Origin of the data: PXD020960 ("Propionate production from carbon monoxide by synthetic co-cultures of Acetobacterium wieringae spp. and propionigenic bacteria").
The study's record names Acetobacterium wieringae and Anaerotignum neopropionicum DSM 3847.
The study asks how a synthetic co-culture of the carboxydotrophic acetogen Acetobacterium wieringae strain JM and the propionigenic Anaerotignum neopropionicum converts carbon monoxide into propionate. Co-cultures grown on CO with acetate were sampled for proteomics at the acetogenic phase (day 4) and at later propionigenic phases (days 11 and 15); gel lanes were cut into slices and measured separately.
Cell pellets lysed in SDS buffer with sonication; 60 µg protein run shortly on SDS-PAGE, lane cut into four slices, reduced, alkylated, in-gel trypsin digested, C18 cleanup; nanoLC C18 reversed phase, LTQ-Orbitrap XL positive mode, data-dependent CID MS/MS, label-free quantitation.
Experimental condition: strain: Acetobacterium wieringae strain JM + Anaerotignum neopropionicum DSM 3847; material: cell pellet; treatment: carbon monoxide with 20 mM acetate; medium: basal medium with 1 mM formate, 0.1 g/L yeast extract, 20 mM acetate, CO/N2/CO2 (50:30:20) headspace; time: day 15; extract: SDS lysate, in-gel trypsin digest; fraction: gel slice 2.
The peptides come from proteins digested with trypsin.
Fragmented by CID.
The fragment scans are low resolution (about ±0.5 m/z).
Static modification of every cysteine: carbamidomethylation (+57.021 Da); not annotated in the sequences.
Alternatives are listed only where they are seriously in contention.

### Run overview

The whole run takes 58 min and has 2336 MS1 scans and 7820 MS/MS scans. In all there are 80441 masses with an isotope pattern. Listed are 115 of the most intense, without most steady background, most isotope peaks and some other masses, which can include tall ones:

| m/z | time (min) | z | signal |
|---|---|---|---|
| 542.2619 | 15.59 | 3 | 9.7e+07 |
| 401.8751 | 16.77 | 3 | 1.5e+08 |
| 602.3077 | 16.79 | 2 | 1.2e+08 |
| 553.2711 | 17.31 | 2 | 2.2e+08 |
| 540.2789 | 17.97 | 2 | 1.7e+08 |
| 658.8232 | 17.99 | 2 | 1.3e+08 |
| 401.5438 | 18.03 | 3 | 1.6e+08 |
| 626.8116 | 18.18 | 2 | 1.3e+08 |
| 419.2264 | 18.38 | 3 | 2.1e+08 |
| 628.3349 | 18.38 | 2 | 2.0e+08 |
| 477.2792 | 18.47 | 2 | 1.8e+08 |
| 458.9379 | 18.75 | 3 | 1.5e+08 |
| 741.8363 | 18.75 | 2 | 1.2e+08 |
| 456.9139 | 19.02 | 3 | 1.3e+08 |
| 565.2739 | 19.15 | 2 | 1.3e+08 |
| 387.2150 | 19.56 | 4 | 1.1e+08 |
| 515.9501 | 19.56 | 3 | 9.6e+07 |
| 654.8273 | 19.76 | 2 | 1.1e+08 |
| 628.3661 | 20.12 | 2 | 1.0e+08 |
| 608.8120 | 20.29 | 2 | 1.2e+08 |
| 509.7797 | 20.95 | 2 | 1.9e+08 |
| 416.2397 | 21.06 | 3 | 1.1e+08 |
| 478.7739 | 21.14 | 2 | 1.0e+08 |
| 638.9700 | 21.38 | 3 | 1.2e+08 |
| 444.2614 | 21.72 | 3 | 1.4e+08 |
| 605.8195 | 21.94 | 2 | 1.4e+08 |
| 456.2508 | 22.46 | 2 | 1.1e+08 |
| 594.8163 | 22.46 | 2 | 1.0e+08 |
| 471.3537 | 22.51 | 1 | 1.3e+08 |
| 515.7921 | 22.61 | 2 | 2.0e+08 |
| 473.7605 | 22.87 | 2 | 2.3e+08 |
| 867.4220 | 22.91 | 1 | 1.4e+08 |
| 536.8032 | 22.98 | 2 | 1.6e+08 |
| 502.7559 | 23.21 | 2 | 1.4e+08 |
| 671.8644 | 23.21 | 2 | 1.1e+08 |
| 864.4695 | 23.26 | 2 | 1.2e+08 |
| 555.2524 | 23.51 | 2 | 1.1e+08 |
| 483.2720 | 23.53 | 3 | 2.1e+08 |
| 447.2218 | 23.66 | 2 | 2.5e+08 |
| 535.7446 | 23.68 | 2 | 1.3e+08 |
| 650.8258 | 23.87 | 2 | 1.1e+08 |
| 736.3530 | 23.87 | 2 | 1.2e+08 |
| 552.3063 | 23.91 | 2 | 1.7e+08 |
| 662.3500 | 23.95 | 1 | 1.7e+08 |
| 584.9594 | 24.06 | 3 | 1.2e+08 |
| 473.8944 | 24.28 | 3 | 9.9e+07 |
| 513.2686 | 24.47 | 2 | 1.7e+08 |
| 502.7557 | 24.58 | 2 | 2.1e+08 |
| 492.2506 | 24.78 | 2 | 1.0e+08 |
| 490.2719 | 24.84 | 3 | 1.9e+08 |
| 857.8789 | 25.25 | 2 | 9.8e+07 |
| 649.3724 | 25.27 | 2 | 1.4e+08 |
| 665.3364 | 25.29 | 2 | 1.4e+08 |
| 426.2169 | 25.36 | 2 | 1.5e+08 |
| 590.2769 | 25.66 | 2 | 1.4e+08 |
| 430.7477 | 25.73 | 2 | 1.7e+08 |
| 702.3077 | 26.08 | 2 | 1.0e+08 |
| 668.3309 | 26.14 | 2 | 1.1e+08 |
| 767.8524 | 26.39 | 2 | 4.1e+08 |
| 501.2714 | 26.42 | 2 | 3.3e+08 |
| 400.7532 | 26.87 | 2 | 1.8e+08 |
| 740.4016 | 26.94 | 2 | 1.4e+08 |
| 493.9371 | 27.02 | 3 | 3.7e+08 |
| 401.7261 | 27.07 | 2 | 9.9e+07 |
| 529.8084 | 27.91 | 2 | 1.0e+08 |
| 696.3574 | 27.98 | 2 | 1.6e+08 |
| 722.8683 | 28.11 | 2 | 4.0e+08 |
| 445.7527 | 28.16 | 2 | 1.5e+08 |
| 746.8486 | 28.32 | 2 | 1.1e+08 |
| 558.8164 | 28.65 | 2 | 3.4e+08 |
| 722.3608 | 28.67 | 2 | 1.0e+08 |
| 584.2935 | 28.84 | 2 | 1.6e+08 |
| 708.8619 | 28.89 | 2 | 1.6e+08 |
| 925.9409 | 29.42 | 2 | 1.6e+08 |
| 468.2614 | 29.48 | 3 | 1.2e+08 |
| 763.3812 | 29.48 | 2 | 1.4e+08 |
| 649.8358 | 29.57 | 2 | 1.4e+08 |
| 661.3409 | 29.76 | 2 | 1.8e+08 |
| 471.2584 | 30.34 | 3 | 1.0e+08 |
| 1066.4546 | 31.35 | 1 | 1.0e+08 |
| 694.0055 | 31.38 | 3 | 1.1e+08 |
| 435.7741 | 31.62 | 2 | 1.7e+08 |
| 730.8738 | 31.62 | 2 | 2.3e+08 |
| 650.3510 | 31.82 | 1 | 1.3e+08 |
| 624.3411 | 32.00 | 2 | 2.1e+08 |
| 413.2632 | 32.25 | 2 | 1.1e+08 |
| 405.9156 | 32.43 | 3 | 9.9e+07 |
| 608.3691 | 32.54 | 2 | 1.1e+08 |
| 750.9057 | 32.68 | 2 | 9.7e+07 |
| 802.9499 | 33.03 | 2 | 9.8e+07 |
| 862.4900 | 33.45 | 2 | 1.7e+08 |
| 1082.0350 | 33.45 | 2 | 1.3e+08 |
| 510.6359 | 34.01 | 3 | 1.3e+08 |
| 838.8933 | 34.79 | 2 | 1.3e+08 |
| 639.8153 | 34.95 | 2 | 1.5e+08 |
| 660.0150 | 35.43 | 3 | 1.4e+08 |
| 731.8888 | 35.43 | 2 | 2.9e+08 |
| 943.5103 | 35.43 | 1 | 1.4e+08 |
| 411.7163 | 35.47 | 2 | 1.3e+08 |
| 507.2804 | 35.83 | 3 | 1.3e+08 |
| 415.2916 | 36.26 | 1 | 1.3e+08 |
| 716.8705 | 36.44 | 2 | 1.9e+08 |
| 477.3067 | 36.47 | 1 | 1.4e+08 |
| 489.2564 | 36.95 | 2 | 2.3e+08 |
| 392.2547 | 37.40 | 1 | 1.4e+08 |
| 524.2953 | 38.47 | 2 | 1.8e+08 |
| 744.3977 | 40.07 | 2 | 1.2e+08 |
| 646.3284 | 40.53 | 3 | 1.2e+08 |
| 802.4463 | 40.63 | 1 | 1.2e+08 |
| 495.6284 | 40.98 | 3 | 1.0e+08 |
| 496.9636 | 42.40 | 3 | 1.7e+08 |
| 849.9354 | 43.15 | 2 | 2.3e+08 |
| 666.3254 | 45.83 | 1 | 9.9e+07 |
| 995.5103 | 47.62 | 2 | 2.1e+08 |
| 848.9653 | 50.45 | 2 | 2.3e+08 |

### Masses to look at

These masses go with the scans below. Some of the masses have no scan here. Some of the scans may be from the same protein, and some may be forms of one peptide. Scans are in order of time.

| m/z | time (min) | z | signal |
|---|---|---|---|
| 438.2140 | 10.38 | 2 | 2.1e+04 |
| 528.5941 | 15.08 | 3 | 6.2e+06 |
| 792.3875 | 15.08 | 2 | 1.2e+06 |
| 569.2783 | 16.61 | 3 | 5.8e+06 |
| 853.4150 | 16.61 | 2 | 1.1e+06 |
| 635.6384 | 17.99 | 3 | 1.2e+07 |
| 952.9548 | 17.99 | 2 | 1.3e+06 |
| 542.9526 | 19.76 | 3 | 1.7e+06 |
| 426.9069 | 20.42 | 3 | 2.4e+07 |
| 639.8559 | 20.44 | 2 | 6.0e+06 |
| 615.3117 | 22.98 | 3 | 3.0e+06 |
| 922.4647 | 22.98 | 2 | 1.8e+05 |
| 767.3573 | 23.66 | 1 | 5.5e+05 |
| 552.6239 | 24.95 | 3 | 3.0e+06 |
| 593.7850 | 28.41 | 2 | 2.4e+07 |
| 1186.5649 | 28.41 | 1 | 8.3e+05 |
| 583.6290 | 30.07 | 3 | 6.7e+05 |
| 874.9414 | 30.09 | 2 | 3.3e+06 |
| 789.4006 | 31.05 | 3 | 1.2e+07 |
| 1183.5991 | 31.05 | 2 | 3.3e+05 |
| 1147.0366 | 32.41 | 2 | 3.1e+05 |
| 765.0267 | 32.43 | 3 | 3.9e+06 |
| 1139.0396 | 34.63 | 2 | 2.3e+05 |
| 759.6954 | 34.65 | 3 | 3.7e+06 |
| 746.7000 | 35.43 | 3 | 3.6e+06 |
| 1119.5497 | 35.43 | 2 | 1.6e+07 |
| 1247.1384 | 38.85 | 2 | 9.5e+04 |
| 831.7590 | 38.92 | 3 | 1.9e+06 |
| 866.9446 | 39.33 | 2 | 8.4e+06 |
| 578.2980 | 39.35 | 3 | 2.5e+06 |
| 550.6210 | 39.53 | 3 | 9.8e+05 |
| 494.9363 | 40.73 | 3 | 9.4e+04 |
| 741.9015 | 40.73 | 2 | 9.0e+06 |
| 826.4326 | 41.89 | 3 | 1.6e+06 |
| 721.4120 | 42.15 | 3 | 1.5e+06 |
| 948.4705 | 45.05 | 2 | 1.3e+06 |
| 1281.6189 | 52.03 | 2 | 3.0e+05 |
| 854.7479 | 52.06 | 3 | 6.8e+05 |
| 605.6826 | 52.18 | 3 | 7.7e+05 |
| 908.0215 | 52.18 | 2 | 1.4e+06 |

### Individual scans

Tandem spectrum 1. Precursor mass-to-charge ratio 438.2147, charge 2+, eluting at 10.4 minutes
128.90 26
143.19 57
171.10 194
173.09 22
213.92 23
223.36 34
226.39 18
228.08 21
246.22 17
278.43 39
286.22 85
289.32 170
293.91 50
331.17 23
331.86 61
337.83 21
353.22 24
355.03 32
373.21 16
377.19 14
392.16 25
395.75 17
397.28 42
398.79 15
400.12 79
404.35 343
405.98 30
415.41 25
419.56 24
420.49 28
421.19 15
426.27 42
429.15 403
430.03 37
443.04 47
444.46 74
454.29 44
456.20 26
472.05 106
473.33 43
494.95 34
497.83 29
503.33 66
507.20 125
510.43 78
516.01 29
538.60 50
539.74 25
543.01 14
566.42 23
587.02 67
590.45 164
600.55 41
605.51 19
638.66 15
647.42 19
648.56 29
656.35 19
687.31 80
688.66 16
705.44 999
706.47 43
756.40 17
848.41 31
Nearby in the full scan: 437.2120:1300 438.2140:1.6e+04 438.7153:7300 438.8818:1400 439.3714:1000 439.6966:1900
Ion assignments: 289.32 = y2, 404.35 = y3, 503.33 = y4, 590.45 = y5, 705.44 = y6, 171.10 = b2, 286.22 = b3, 373.21 = b4, 472.05 = b5, 687.31 = y6-H2O, 454.29 = b5-H2O, 143.19 = a2, 429.15 = precursor-H2O^2, 706.47 = y6+i
Best candidate: AVDSVDNR (confidence 99%)
From: ABC transporter substrate-binding protein (FXB42_09930, A0A5D0WKR7, Acetobacterium wieringae)

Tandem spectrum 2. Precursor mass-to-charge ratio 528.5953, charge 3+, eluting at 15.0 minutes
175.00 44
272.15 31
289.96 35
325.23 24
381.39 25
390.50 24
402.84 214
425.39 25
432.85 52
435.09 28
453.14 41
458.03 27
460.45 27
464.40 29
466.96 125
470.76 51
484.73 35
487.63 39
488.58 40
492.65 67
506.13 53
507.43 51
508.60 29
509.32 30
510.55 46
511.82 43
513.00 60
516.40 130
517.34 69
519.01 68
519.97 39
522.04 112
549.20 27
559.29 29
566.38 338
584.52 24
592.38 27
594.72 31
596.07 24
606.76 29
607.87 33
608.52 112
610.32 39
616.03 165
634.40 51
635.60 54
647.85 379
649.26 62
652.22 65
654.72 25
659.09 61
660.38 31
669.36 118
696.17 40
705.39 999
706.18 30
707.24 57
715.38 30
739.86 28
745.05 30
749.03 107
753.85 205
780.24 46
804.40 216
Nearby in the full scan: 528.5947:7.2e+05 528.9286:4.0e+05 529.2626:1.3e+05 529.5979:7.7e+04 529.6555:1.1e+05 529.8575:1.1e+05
Ion assignments: 608.52 = y6, 804.40 = y8, 402.84 = y8^2, 466.96 = y9^2, 566.38 = y11^2, 647.85 = y12^2, 705.39 = y13^2, 749.03 = y14^2, 175.00 = b2, 453.14 = b4, 652.22 = b6, 780.24 = b7, 522.04 = y10-H2O^2
Best candidate: SSDYAQKPVGSGPYK (confidence 99%)
From: ABC transporter substrate-binding protein (FXB42_09930, A0A5D0WKR7, Acetobacterium wieringae)

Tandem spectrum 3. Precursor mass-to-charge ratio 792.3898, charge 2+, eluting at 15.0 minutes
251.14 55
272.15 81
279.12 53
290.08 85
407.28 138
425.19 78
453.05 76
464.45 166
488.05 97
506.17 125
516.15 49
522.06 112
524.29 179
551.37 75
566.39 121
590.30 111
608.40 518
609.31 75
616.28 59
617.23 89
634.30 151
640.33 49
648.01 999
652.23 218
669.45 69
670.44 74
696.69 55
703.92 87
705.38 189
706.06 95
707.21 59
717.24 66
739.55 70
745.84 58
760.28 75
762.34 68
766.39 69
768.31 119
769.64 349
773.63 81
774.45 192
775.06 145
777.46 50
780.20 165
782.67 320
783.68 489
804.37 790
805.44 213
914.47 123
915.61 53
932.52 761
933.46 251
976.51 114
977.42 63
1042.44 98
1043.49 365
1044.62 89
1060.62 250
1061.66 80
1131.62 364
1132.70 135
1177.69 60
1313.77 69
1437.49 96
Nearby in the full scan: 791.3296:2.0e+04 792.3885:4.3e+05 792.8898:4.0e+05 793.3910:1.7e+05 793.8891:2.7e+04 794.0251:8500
The same neutral mass as scan 2, in a different charge state and at about the same time. Shared peaks include scan 2's b4, b6, b7, y6, y8, y11^2, y12^2 and y13^2.
Ion assignments: 407.28 = y3, 464.45 = y4, 551.37 = y5, 608.40 = y6, 804.37 = y8, 932.52 = y9, 1060.62 = y10, 1131.62 = y11, 566.39 = y11^2, 648.01 = y12^2, 705.38 = y13^2, 290.08 = b3, 453.05 = b4, 524.29 = b5, 652.23 = b6, 780.20 = b7, 976.51 = b9, 1177.69 = b12, 1437.49 = b14, 590.30 = y6-H2O, 914.47 = y9-H2O, 272.15 = b3-H2O, 506.17 = b5-H2O, 634.30 = b6-H2O, 762.34 = b7-H2O, 425.19 = a4, 783.68 = precursor-H2O^2, 609.31 = y6+i, 805.44 = y8+i, 933.46 = y9+i, 977.42 = b9+i, 1061.66 = y10+i, 1132.70 = y11+i
Best candidate: SSDYAQKPVGSGPYK (confidence 99%)
From: ABC transporter substrate-binding protein (FXB42_09930, A0A5D0WKR7, Acetobacterium wieringae)

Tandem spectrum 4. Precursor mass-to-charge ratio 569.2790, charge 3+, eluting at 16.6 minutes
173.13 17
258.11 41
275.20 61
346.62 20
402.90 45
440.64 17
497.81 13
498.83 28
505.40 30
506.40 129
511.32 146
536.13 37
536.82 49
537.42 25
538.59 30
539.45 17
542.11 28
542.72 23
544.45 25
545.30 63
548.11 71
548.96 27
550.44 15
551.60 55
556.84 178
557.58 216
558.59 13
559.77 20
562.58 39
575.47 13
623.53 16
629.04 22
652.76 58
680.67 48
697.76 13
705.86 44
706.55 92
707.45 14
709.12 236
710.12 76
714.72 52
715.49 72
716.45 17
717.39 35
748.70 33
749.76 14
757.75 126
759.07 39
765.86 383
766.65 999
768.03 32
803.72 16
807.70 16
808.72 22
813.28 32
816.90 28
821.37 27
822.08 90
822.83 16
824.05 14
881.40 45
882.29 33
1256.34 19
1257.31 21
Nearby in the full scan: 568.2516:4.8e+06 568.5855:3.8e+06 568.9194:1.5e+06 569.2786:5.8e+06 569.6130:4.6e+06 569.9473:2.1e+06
Ion assignments: 275.20 = y2, 717.39 = y14^2, 768.03 = y15^2, 506.40 = y15-H2O^3
Best candidate: GNTETAITDGDVEGAKK (confidence 50%)
From: ABC transporter substrate-binding protein (FXB42_09930, A0A5D0WKR7, Acetobacterium wieringae), if the peptide is right

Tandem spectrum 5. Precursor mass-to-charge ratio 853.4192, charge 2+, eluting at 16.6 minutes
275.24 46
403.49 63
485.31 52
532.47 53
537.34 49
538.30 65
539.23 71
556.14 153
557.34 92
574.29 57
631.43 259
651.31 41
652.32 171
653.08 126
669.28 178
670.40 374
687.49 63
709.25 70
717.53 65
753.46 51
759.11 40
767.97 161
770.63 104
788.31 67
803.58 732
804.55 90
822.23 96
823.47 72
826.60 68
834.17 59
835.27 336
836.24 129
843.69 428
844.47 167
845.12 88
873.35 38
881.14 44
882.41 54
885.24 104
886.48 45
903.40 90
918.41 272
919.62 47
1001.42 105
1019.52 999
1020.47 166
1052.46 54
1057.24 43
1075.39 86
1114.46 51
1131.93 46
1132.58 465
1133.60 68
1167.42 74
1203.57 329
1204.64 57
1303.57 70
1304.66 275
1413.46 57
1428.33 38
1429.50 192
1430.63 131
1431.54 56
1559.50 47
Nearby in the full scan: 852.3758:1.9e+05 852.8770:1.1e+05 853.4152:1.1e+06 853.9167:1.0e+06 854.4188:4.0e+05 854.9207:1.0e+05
Ion assignments: 275.24 = y2, 532.47 = y5, 631.43 = y6, 803.58 = y8, 918.41 = y9, 1019.52 = y10, 1132.58 = y11, 1203.57 = y12, 1304.66 = y13, 717.53 = y14^2, 767.97 = y15^2, 574.29 = b6, 788.31 = b8, 903.40 = b9, 1075.39 = b11, 1303.57 = b13, 1001.42 = y10-H2O, 485.31 = b5-H2O, 556.14 = b6-H2O, 669.28 = b7-H2O, 670.40 = b7-NH3, 885.24 = b9-H2O, 804.55 = y8+i, 1020.47 = y10+i, 1133.60 = y11+i, 1204.64 = y12+i
Best candidate: GNTETAITDGDVEGAKK (confidence 99%)
From: ABC transporter substrate-binding protein (FXB42_09930, A0A5D0WKR7, Acetobacterium wieringae)

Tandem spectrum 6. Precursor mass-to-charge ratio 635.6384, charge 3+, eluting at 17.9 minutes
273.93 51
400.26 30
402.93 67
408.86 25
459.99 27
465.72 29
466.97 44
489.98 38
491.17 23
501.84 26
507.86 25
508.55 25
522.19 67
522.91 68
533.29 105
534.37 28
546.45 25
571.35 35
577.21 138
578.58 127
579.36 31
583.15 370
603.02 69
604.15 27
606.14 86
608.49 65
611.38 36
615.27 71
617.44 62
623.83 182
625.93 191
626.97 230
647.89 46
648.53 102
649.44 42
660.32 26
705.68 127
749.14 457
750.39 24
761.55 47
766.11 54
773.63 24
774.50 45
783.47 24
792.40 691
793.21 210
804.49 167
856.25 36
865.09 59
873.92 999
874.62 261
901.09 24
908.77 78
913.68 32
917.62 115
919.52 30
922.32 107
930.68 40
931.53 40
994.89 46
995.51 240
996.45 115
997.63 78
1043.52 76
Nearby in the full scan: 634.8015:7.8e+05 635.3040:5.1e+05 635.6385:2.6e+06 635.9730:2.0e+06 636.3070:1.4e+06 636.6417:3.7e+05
Compared with scan 3, this peptide measures about 321.13 Da heavier. The peaks in common include that scan's y8, y12^2 and y13^2.
Ion assignments: 804.49 = y8, 466.97 = y9^2, 647.89 = y12^2, 705.68 = y13^2, 749.14 = y14^2, 792.40 = y15^2, 873.92 = y16^2, 583.15 = y16^3, 917.62 = y17^2, 533.29 = y5-H2O, 534.37 = y5-H2O+i
Best candidate: ASYSSDYAQKPVGSGPYK (confidence 99%)
From: ABC transporter substrate-binding protein (FXB42_09930, A0A5D0WKR7, Acetobacterium wieringae)

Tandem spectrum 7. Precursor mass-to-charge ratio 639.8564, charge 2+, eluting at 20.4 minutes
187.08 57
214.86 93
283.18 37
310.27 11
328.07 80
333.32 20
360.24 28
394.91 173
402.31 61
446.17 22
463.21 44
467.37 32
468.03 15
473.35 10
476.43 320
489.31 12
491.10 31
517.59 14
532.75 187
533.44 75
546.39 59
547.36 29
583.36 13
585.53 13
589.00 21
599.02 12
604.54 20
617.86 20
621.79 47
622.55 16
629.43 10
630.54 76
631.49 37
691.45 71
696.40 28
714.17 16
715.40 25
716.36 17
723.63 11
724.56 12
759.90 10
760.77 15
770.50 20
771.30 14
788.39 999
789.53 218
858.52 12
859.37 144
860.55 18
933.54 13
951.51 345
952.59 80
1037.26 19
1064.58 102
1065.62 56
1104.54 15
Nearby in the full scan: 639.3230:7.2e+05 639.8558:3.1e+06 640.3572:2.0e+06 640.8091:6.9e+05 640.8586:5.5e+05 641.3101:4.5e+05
Ion assignments: 402.31 = y3, 691.45 = y6, 788.39 = y7, 394.91 = y7^2, 951.51 = y8, 476.43 = y8^2, 1064.58 = y9, 532.75 = y9^2, 214.86 = b2, 328.07 = b3, 491.10 = b4, 467.37 = y8-H2O^2, 859.37 = b8-H2O, 187.08 = a2, 463.21 = a4, 789.53 = y7+i, 860.55 = b8-H2O+i, 952.59 = y8+i, 1065.62 = y9+i
Best candidate: TLIYPSSDKVR (confidence 99%)
From: ABC transporter substrate-binding protein (FXB42_09930, A0A5D0WKR7, Acetobacterium wieringae)

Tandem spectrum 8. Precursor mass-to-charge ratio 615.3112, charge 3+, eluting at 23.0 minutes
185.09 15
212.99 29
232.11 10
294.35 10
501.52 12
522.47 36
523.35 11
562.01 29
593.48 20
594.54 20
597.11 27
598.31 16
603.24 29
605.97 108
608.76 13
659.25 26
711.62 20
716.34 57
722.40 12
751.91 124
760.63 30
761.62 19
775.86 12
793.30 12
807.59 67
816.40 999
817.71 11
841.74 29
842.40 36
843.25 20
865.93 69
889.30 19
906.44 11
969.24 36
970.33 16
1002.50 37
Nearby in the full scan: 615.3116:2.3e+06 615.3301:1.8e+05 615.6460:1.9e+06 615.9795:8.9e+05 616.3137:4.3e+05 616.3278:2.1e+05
Ion assignments: 969.24 = y8, 659.25 = y11^2, 716.34 = y12^2, 751.91 = y13^2, 816.40 = y14^2, 865.93 = y15^2, 212.99 = b2, 970.33 = y8+i
Best candidate: IVEANANYYGTKPEFK (confidence 99%)
From: ABC transporter substrate-binding protein (FXB42_09930, A0A5D0WKR7, Acetobacterium wieringae)

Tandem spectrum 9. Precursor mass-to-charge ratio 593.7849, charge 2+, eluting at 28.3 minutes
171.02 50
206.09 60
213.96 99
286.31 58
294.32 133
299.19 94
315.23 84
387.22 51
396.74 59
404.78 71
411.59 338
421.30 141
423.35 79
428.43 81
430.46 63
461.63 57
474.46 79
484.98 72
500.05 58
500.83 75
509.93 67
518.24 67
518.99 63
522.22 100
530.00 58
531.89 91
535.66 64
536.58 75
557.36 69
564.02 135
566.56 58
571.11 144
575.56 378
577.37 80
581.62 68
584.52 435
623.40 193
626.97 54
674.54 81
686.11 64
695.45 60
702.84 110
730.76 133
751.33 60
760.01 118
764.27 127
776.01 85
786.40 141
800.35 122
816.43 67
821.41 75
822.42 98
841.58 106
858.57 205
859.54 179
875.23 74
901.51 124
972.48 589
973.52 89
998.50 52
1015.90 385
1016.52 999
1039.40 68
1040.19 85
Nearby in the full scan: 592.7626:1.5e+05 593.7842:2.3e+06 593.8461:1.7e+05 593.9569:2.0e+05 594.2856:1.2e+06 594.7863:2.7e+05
Ion assignments: 294.32 = y2, 423.35 = y3, 522.22 = y4, 623.40 = y5, 786.40 = y6, 901.51 = y7, 1016.52 = y8, 171.02 = b2, 286.31 = b3, 564.02 = b5, 764.27 = b7, 998.50 = y8-H2O, 584.52 = precursor-H2O^2
Best candidate: AVDDYTVEFK (confidence 99%)
From: ABC transporter substrate-binding protein (FXB42_09930, A0A5D0WKR7, Acetobacterium wieringae)

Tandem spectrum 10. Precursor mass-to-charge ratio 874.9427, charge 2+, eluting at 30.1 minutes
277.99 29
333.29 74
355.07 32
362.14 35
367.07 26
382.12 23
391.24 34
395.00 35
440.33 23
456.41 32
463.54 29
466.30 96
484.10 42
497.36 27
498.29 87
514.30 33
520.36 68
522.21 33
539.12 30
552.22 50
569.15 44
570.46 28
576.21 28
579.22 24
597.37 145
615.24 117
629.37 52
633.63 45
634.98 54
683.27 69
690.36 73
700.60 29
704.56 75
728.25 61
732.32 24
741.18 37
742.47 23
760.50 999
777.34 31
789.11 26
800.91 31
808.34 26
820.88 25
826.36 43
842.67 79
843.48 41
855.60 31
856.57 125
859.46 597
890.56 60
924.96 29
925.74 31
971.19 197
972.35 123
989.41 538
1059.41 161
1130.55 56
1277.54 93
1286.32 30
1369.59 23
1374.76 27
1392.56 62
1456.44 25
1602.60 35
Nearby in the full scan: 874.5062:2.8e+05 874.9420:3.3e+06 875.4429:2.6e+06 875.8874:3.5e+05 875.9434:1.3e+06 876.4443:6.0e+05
Ion assignments: 362.14 = y3, 576.21 = y5, 760.50 = y7, 859.46 = y8, 1059.41 = y10, 1130.55 = y11, 1277.54 = y12, 1392.56 = y13, 690.36 = b7, 777.34 = b8, 989.41 = b10, 742.47 = y7-H2O, 1374.76 = y13-H2O, 971.19 = b10-H2O, 1369.59 = b14-H2O
Best candidate: AGEVDM[Oxidation]ASIVPSLTSQK (confidence 99%)
From: ABC transporter substrate-binding protein (FXB42_09930, A0A5D0WKR7, Acetobacterium wieringae)

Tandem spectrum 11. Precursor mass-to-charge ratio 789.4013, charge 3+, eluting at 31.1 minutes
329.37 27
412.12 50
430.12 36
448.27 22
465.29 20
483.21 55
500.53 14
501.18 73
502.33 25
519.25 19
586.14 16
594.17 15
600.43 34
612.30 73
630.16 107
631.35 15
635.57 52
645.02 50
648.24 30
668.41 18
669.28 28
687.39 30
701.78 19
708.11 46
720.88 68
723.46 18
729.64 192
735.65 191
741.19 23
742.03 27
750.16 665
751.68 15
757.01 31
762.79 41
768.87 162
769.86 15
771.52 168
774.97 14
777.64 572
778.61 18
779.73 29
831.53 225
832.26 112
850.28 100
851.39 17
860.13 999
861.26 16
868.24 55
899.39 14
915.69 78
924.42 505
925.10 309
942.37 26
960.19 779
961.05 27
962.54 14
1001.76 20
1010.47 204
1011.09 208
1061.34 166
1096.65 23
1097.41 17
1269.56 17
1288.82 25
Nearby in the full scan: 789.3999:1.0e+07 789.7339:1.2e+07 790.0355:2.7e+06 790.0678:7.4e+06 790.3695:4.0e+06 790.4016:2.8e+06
Ion assignments: 600.43 = y5, 1288.82 = y12, 645.02 = y12^2, 750.16 = y14^2, 831.53 = y15^2, 860.13 = y16^2, 924.42 = y17^2, 960.19 = y18^2, 1010.47 = y19^2, 1061.34 = y20^2, 448.27 = b5, 648.24 = b7, 868.24 = b9, 735.65 = y21-H2O^3, 430.12 = b5-H2O, 501.18 = b6-H2O, 630.16 = b7-H2O, 687.39 = b8-H2O, 850.28 = b9-H2O, 502.33 = b6-H2O+i, 631.35 = b7-H2O+i, 851.39 = b9-H2O+i
Best candidate: SGTTTAEGYPIGNDVTSDLAIRK (confidence 90%)
From: ABC transporter substrate-binding protein (FXB42_09930, A0A5D0WKR7, Acetobacterium wieringae)

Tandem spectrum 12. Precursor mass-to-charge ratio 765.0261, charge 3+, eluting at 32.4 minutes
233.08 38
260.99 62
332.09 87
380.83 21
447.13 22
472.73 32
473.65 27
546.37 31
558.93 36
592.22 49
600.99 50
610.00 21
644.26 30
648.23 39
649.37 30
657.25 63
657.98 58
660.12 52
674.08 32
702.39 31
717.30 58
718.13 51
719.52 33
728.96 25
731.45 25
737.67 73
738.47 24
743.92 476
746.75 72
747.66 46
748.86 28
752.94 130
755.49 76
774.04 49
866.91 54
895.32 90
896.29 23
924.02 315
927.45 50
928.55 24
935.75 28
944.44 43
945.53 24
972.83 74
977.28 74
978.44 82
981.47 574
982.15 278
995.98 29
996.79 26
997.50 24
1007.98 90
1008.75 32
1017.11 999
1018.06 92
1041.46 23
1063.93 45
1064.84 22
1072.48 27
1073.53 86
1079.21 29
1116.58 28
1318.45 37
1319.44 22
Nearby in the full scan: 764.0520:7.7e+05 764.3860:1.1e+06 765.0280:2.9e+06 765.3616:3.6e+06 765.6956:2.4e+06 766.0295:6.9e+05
Ion assignments: 546.37 = y5, 944.44 = y9, 1116.58 = y11, 558.93 = y11^2, 660.12 = y13^2, 717.30 = y14^2, 774.04 = y15^2, 866.91 = y16^2, 895.32 = y17^2, 924.02 = y18^2, 981.47 = y19^2, 1017.11 = y20^2, 1073.53 = y21^2, 260.99 = b2, 332.09 = b3, 447.13 = b4, 995.98 = b19^2, 1007.98 = y20-H2O^2, 233.08 = a2, 945.53 = y9+i
Best candidate: M[Oxidation]LADGGWIDSDGDGIVEKDGVK (confidence 99%)
From: ABC transporter substrate-binding protein (FXB42_09930, A0A5D0WKR7, Acetobacterium wieringae)

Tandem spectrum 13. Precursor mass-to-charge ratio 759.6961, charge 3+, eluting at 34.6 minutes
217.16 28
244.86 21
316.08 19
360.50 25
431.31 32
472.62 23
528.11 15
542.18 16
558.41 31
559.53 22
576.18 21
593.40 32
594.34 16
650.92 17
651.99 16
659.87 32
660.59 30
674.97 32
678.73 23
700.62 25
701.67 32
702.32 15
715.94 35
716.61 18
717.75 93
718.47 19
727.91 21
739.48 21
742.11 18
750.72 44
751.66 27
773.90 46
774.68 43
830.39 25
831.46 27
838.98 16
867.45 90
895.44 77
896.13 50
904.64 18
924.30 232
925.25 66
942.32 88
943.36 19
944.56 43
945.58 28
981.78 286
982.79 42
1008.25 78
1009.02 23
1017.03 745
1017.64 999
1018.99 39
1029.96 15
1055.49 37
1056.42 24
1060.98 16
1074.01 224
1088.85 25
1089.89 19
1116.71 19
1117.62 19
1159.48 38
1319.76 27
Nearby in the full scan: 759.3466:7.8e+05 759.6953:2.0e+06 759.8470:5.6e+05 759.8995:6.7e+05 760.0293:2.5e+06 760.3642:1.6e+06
Compared with scan 12, the neutral mass is about 15.99 Da lighter. Recurring here: that scan's y13^2, y14^2, y15^2, y17^2, y18^2, y19^2, y20^2 and y21^2. Moved by the same mass: that scan's b4 to 431.31.
Ion assignments: 944.56 = y9, 659.87 = y13^2, 717.75 = y14^2, 773.90 = y15^2, 895.44 = y17^2, 924.30 = y18^2, 981.78 = y19^2, 1017.03 = y20^2, 1074.01 = y21^2, 431.31 = b4, 217.16 = a2, 945.58 = y9+i
Best candidate: MLADGGWIDSDGDGIVEKDGVK (confidence 99%)
From: ABC transporter substrate-binding protein (FXB42_09930, A0A5D0WKR7, Acetobacterium wieringae)

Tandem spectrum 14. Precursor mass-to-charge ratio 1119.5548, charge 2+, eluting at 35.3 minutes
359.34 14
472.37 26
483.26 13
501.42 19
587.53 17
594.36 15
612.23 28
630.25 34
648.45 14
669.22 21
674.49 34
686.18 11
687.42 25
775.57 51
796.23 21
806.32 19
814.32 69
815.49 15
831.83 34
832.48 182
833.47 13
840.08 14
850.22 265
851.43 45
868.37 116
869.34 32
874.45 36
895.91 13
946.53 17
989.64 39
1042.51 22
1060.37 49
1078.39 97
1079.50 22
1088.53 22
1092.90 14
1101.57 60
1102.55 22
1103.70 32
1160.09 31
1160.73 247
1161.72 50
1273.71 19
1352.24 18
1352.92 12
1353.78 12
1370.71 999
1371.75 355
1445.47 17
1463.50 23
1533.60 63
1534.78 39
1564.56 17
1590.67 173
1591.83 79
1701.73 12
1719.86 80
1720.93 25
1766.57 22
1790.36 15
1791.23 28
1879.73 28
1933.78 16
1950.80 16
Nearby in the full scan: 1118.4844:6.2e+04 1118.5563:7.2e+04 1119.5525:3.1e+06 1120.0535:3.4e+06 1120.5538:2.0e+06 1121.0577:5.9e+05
Against scan 11, the neutral mass is about 128.09 Da lighter. The peaks in common include that scan's b9. Shifted by that mass, divided by the ion's charge: scan 11's y5 to 472.37 (y4 here), y12 to 1160.73 (y11 here), y16^2 to 796.23 (y15^2 here).
Ion assignments: 359.34 = y3, 472.37 = y4, 674.49 = y6, 775.57 = y7, 874.45 = y8, 989.64 = y9, 1103.70 = y10, 1160.73 = y11, 1370.71 = y13, 1533.60 = y14, 1590.67 = y15, 796.23 = y15^2, 1719.86 = y16, 868.37 = b9, 1078.39 = b11, 1463.50 = b15, 1766.57 = b18, 1879.73 = b19, 630.25 = b7-H2O, 687.42 = b8-H2O, 850.22 = b9-H2O, 1060.37 = b11-H2O, 869.34 = b9+i, 1079.50 = b11+i, 1161.72 = y11+i, 1371.75 = y13+i, 1534.78 = y14+i, 1591.83 = y15+i, 1720.93 = y16+i
Best candidate: SGTTTAEGYPIGNDVTSDLAIR (confidence 99%)
From: ABC transporter substrate-binding protein (FXB42_09930, A0A5D0WKR7, Acetobacterium wieringae)

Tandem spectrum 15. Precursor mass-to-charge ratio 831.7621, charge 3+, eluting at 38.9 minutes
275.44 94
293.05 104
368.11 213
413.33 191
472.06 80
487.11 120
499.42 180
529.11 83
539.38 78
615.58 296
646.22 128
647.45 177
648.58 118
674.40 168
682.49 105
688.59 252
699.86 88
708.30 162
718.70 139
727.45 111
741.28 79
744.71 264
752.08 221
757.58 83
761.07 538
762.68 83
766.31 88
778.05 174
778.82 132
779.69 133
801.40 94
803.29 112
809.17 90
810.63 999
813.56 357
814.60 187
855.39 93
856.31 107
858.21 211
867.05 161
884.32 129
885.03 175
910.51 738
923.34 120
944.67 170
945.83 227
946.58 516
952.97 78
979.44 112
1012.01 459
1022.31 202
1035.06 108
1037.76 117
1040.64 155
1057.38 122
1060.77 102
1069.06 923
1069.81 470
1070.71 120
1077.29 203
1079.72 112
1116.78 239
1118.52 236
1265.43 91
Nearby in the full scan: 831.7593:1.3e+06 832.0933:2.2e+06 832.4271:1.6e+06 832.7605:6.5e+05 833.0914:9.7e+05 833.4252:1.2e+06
Ion assignments: 761.07 = y14^2, 810.63 = y15^2, 867.05 = y16^2, 910.51 = y17^2, 1012.01 = y19^2, 1069.06 = y20^2, 1118.52 = y21^2, 472.06 = b5, 674.40 = b7, 856.31 = b9-H2O, 858.21 = b17^2 or y16-H2O^2
Best candidate: AGEVDMASIVPSLTSQKVDGM[Oxidation]TLK (confidence 90%)
From: ABC transporter substrate-binding protein (FXB42_09930, A0A5D0WKR7, Acetobacterium wieringae)

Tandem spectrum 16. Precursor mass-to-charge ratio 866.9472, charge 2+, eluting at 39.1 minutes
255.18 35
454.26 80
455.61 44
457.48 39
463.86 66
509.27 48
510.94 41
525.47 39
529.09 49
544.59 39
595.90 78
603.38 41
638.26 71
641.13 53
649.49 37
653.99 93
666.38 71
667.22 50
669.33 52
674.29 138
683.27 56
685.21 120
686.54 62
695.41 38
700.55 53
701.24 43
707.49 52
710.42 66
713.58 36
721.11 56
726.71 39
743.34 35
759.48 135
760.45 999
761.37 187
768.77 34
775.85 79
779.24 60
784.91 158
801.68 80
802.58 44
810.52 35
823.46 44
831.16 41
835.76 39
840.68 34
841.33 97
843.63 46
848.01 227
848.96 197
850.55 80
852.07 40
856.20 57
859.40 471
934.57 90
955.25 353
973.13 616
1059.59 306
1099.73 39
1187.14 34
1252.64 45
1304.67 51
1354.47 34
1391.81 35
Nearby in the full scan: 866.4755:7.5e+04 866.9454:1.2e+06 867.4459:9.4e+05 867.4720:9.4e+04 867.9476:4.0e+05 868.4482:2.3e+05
Relative to scan 10, this peptide measures about 15.99 Da lighter. Shared peaks include scan 10's y7, y8 and y10. Shifted by that mass: scan 10's b7 to 674.29.
Ion assignments: 760.45 = y7, 859.40 = y8, 1059.59 = y10, 603.38 = b6, 674.29 = b7, 454.26 = b5-H2O, 1252.64 = b13-H2O
Best candidate: AGEVDMASIVPSLTSQK (confidence 90%)
From: ABC transporter substrate-binding protein (FXB42_09930, A0A5D0WKR7, Acetobacterium wieringae)

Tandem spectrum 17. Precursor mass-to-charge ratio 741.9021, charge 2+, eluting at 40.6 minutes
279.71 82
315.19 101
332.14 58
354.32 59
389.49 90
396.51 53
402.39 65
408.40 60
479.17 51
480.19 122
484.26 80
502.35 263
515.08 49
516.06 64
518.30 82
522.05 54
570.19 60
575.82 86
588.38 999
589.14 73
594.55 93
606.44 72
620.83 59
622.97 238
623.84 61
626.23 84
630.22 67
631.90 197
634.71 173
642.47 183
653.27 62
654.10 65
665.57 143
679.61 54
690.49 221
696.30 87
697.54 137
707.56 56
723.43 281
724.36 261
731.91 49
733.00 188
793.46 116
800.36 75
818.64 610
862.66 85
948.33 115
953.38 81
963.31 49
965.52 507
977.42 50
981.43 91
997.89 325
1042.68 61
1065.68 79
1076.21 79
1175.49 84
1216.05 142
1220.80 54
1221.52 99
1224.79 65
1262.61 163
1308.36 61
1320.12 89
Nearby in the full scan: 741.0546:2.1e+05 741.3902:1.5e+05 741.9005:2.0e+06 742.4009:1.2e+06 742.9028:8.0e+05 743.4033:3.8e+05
Ion assignments: 389.49 = y3, 502.35 = y4, 690.49 = y6, 818.64 = y7, 965.52 = y8, 588.38 = y10^2, 1262.61 = y11, 631.90 = y11^2, 518.30 = b5, 665.57 = b6, 793.46 = b7, 981.43 = b9, 484.26 = y4-H2O, 622.97 = y11-H2O^2, 733.00 = precursor-H2O^2
Best candidate: YGSPLFQSTLLTR (confidence 99%)
From: ABC transporter substrate-binding protein (FXB42_09930, A0A5D0WKR7, Acetobacterium wieringae)

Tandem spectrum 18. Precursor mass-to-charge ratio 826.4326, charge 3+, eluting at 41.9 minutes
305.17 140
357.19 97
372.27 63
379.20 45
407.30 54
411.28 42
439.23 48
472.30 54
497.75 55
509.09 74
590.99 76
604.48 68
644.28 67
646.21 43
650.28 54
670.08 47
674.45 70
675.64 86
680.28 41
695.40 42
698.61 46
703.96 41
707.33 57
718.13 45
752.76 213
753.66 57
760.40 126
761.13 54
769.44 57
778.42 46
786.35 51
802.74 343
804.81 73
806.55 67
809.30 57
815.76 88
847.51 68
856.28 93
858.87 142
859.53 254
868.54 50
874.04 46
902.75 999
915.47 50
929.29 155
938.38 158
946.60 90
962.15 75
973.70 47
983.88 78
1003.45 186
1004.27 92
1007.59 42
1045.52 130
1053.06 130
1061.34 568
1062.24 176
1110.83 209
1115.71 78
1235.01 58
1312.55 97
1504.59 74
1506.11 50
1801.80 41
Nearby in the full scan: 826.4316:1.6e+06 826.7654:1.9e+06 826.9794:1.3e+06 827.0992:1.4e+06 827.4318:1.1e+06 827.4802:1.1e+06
Relative to scan 15, this peptide measures about 15.99 Da lighter. Shared peaks include that scan's b5 and b7. Moved by the same mass, divided by the ion's charge: that scan's y14^2 to 752.76, y15^2 to 802.74, y16^2 to 858.87, y17^2 to 902.75, y20^2 to 1061.34.
Ion assignments: 604.48 = y11^2, 752.76 = y14^2, 802.74 = y15^2, 858.87 = y16^2, 902.75 = y17^2, 938.38 = y18^2, 1003.45 = y19^2, 1061.34 = y20^2, 1110.83 = y21^2, 357.19 = b4, 472.30 = b5, 674.45 = b7, 761.13 = b8, 695.40 = y13-H2O^2, 929.29 = y18-H2O^2, 856.28 = b9-H2O
Best candidate: AGEVDMASIVPSLTSQKVDGMTLK (confidence 90%)
From: ABC transporter substrate-binding protein (FXB42_09930, A0A5D0WKR7, Acetobacterium wieringae)

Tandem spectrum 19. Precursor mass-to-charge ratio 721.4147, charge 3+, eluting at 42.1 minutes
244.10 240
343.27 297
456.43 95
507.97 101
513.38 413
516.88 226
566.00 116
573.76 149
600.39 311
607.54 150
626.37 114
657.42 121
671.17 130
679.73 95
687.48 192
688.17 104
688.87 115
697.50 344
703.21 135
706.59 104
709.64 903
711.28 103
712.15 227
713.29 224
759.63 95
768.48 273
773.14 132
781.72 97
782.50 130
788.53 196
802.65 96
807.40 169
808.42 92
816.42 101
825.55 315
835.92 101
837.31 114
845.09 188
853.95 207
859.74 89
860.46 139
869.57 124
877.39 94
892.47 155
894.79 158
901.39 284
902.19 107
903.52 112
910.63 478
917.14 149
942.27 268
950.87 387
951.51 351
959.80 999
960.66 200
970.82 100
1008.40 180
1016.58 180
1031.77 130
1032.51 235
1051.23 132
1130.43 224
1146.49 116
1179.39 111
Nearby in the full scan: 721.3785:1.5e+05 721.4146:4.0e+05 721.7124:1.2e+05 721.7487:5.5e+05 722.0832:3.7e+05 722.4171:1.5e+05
Ion assignments: 244.10 = y2, 343.27 = y3, 456.43 = y4, 513.38 = y5, 626.37 = y6, 697.50 = y7, 768.48 = y8, 869.57 = y9, 825.55 = b15^2, 853.95 = b16^2, 910.63 = b17^2, 816.42 = b15-H2O^2, 845.09 = b16-H2O^2, 951.51 = b18-H2O^2 or b18-NH3^2, 959.80 = b18^2 or y18-NH3^2
Best candidate: LNKPQSTFLYTTAALGIVPK (confidence 98%)
From: ABC transporter substrate-binding protein (FXB42_09930, A0A5D0WKR7, Acetobacterium wieringae)

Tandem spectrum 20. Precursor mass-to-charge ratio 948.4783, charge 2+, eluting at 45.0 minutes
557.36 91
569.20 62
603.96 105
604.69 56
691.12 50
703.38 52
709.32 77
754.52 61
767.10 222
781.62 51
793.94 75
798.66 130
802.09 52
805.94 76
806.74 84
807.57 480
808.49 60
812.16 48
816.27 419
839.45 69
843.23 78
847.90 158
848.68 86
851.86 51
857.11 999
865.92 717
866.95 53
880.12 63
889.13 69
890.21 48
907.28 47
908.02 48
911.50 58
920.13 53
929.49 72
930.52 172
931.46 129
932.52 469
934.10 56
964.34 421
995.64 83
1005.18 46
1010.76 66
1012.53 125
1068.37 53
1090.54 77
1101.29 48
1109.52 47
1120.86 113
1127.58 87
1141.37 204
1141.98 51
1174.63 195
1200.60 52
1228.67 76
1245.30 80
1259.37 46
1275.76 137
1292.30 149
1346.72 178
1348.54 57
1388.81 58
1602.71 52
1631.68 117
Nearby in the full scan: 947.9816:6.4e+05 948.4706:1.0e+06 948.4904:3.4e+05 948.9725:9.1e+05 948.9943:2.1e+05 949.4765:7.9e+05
Ion assignments: 932.52 = y9, 1090.54 = y11, 964.34 = b9, 1174.63 = b11, 1275.76 = b12, 1346.72 = b13, 767.10 = b15^2, 1631.68 = b16, 816.27 = b16^2, 865.92 = b17^2, 807.57 = b16-H2O^2, 857.11 = b17-H2O^2
Best candidate: KDVNFSDGTPLTAADVVF (confidence 99%)
From: ABC transporter substrate-binding protein (FXB42_09930, A0A5D0WKR7, Acetobacterium wieringae)

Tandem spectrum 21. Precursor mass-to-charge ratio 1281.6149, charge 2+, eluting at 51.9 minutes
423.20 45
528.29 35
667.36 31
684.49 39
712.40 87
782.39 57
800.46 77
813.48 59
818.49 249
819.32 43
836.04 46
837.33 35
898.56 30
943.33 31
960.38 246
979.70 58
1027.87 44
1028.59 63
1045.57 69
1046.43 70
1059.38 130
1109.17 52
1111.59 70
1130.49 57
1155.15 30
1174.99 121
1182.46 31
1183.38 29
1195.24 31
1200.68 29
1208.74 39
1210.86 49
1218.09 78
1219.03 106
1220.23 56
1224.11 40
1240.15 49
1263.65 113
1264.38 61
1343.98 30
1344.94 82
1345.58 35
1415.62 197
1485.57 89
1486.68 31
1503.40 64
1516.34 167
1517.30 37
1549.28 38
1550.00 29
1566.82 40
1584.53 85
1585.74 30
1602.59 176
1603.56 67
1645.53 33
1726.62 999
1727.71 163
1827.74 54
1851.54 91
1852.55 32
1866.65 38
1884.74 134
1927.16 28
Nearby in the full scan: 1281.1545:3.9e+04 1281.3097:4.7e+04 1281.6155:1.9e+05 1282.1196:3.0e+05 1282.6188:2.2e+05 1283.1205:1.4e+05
Ion assignments: 712.40 = y6, 813.48 = y7, 960.38 = y8, 1059.38 = y9, 1415.62 = y13, 1516.34 = y14, 1726.62 = y16, 1827.74 = y17, 1884.74 = y18, 1174.99 = y22^2, 1224.11 = y23^2, 836.04 = b8, 1046.43 = b10, 1503.40 = b15, 1602.59 = b16, 943.33 = y8-NH3, 1130.49 = b11-NH3, 1485.57 = b15-H2O, 1584.53 = b16-H2O, 1486.68 = b15-H2O+i, 1517.30 = y14+i, 1603.56 = b16+i, 1727.71 = y16+i
Best candidate: DVNFSDGTPLTAADVVFTYETTAK (confidence 99%)
From: ABC transporter substrate-binding protein (FXB42_09930, A0A5D0WKR7, Acetobacterium wieringae)

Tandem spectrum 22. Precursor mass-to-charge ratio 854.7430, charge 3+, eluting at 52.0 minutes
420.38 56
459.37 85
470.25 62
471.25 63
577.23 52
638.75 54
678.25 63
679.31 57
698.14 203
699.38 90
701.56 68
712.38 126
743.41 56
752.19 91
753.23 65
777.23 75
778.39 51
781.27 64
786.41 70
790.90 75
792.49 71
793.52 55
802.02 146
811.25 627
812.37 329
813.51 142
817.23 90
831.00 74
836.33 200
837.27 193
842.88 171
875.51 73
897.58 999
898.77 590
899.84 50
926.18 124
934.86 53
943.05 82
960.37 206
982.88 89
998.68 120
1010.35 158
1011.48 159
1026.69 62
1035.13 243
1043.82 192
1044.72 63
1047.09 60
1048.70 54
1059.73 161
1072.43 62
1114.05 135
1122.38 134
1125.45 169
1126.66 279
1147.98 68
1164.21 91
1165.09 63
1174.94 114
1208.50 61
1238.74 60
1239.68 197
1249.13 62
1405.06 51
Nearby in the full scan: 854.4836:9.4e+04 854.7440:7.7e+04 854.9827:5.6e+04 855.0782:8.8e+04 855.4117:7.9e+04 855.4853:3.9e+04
The same neutral mass as scan 21, at another charge and at about the same time. The peaks in common include scan 21's b8, y6, y8, y9 and y22^2.
Ion assignments: 420.38 = y4, 712.38 = y6, 960.37 = y8, 1059.73 = y9, 943.05 = y18^2, 1174.94 = y22^2, 678.25 = b6, 836.33 = b8, 752.19 = b15^2, 802.02 = b16^2, 875.51 = b17^2, 926.18 = b18^2, 1122.38 = b21^2, 1208.50 = b23^2, 1035.13 = y20-H2O^2, 743.41 = b15-H2O^2, 998.68 = b19-H2O^2, 1164.21 = b22-H2O^2
Best candidate: DVNFSDGTPLTAADVVFTYETTAK (confidence 90%)
From: ABC transporter substrate-binding protein (FXB42_09930, A0A5D0WKR7, Acetobacterium wieringae)

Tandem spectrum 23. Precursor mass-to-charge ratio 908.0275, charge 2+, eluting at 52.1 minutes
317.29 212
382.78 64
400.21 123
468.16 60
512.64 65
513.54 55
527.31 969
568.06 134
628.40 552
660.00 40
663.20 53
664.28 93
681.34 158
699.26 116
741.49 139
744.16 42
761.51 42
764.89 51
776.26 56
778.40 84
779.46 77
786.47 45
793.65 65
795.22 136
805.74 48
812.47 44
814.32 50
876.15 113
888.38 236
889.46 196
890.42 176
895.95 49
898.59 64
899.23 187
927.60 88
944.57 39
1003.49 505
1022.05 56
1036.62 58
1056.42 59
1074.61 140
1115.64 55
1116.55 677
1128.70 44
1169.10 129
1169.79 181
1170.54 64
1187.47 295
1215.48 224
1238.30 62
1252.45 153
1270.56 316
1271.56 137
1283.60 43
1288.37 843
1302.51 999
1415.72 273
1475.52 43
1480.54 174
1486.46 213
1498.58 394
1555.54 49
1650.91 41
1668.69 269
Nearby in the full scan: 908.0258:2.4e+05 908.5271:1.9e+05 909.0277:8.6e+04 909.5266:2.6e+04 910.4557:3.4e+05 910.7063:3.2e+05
Ion assignments: 317.29 = y3, 527.31 = y5, 628.40 = y6, 741.49 = y7, 888.38 = y8, 1003.49 = y9, 1116.55 = y10, 1215.48 = y11, 1302.51 = y12, 1415.72 = y13, 1486.46 = y14, 744.16 = y14^2, 400.21 = b4, 699.26 = b7, 812.47 = b8, 927.60 = b9, 1074.61 = b10, 1187.47 = b11, 1288.37 = b12, 1498.58 = b14, 1555.54 = b15, 1668.69 = b16, 681.34 = b7-H2O, 795.22 = b8-NH3, 1056.42 = b10-H2O, 1270.56 = b12-H2O, 1480.54 = b14-H2O, 1650.91 = b16-H2O, 899.23 = precursor-H2O^2
Best candidate: QSLAISVIDM[Oxidation]ITPIGIK (confidence 90%)
From: ABC transporter substrate-binding protein (FXB42_09930, A0A5D0WKR7, Acetobacterium wieringae)

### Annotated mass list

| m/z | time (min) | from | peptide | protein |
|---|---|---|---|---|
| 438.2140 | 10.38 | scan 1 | AVDSVDNR | ABC transporter substrate-binding protein (A0A5D0WKR7) |
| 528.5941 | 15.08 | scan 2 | SSDYAQKPVGSGPYK | ABC transporter substrate-binding protein (A0A5D0WKR7) |
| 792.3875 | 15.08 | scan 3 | SSDYAQKPVGSGPYK | ABC transporter substrate-binding protein (A0A5D0WKR7) |
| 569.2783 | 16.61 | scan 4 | GNTETAITDGDVEGAKK (only a guess) | ABC transporter substrate-binding protein (A0A5D0WKR7), if the peptide is right |
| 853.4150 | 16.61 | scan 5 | GNTETAITDGDVEGAKK | ABC transporter substrate-binding protein (A0A5D0WKR7) |
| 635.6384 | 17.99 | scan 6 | ASYSSDYAQKPVGSGPYK | ABC transporter substrate-binding protein (A0A5D0WKR7) |
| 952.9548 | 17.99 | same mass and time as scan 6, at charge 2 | ASYSSDYAQKPVGSGPYK | ABC transporter substrate-binding protein (A0A5D0WKR7) |
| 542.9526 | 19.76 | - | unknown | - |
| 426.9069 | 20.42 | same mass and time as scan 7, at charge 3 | TLIYPSSDKVR | ABC transporter substrate-binding protein (A0A5D0WKR7) |
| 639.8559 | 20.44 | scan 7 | TLIYPSSDKVR | ABC transporter substrate-binding protein (A0A5D0WKR7) |
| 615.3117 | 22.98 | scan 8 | IVEANANYYGTKPEFK | ABC transporter substrate-binding protein (A0A5D0WKR7) |
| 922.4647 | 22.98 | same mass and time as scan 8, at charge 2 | IVEANANYYGTKPEFK | ABC transporter substrate-binding protein (A0A5D0WKR7) |
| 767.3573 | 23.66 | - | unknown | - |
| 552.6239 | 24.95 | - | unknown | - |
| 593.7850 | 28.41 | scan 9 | AVDDYTVEFK | ABC transporter substrate-binding protein (A0A5D0WKR7) |
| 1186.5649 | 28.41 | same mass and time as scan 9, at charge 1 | AVDDYTVEFK | ABC transporter substrate-binding protein (A0A5D0WKR7) |
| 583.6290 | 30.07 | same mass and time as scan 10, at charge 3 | AGEVDM[Oxidation]ASIVPSLTSQK | ABC transporter substrate-binding protein (A0A5D0WKR7) |
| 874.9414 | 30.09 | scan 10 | AGEVDM[Oxidation]ASIVPSLTSQK | ABC transporter substrate-binding protein (A0A5D0WKR7) |
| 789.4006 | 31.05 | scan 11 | SGTTTAEGYPIGNDVTSDLAIRK | ABC transporter substrate-binding protein (A0A5D0WKR7) |
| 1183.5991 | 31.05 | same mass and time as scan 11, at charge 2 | SGTTTAEGYPIGNDVTSDLAIRK | ABC transporter substrate-binding protein (A0A5D0WKR7) |
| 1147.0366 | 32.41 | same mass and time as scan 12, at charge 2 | M[Oxidation]LADGGWIDSDGDGIVEKDGVK | ABC transporter substrate-binding protein (A0A5D0WKR7) |
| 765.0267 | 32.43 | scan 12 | M[Oxidation]LADGGWIDSDGDGIVEKDGVK | ABC transporter substrate-binding protein (A0A5D0WKR7) |
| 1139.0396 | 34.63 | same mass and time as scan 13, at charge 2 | MLADGGWIDSDGDGIVEKDGVK | ABC transporter substrate-binding protein (A0A5D0WKR7) |
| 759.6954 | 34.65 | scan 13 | MLADGGWIDSDGDGIVEKDGVK | ABC transporter substrate-binding protein (A0A5D0WKR7) |
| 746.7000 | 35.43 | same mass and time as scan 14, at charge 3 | SGTTTAEGYPIGNDVTSDLAIR | ABC transporter substrate-binding protein (A0A5D0WKR7) |
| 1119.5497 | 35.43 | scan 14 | SGTTTAEGYPIGNDVTSDLAIR | ABC transporter substrate-binding protein (A0A5D0WKR7) |
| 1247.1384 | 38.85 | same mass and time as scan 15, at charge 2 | AGEVDMASIVPSLTSQKVDGM[Oxidation]TLK | ABC transporter substrate-binding protein (A0A5D0WKR7) |
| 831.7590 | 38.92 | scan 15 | AGEVDMASIVPSLTSQKVDGM[Oxidation]TLK | ABC transporter substrate-binding protein (A0A5D0WKR7) |
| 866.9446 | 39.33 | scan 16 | AGEVDMASIVPSLTSQK | ABC transporter substrate-binding protein (A0A5D0WKR7) |
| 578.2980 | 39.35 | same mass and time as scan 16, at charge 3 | AGEVDMASIVPSLTSQK | ABC transporter substrate-binding protein (A0A5D0WKR7) |
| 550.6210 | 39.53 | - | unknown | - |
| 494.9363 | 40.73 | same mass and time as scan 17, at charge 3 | YGSPLFQSTLLTR | ABC transporter substrate-binding protein (A0A5D0WKR7) |
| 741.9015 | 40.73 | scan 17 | YGSPLFQSTLLTR | ABC transporter substrate-binding protein (A0A5D0WKR7) |
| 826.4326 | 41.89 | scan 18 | AGEVDMASIVPSLTSQKVDGMTLK | ABC transporter substrate-binding protein (A0A5D0WKR7) |
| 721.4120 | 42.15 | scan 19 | LNKPQSTFLYTTAALGIVPK | ABC transporter substrate-binding protein (A0A5D0WKR7) |
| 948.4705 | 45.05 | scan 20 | KDVNFSDGTPLTAADVVF | ABC transporter substrate-binding protein (A0A5D0WKR7) |
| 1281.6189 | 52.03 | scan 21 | DVNFSDGTPLTAADVVFTYETTAK | ABC transporter substrate-binding protein (A0A5D0WKR7) |
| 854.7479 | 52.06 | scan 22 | DVNFSDGTPLTAADVVFTYETTAK | ABC transporter substrate-binding protein (A0A5D0WKR7) |
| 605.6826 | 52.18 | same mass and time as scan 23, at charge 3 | QSLAISVIDM[Oxidation]ITPIGIK | ABC transporter substrate-binding protein (A0A5D0WKR7) |
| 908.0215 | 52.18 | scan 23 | QSLAISVIDM[Oxidation]ITPIGIK | ABC transporter substrate-binding protein (A0A5D0WKR7) |

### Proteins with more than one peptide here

- Scans 1, 2, 3, 5, 6, 7, 8, 9, 10, 11, 12, 13, 14, 15, 16, 17, 18, 19, 20, 21, 22 and 23: 17 peptides of ABC transporter substrate-binding protein (FXB42_09930, A0A5D0WKR7, Acetobacterium wieringae). These scans cover residues 60-72, 101-125, 140-187, 198-213, 231-262, 271-293, 326-364 and 368-395 of its 532 residues. Scan 4 may belong here too.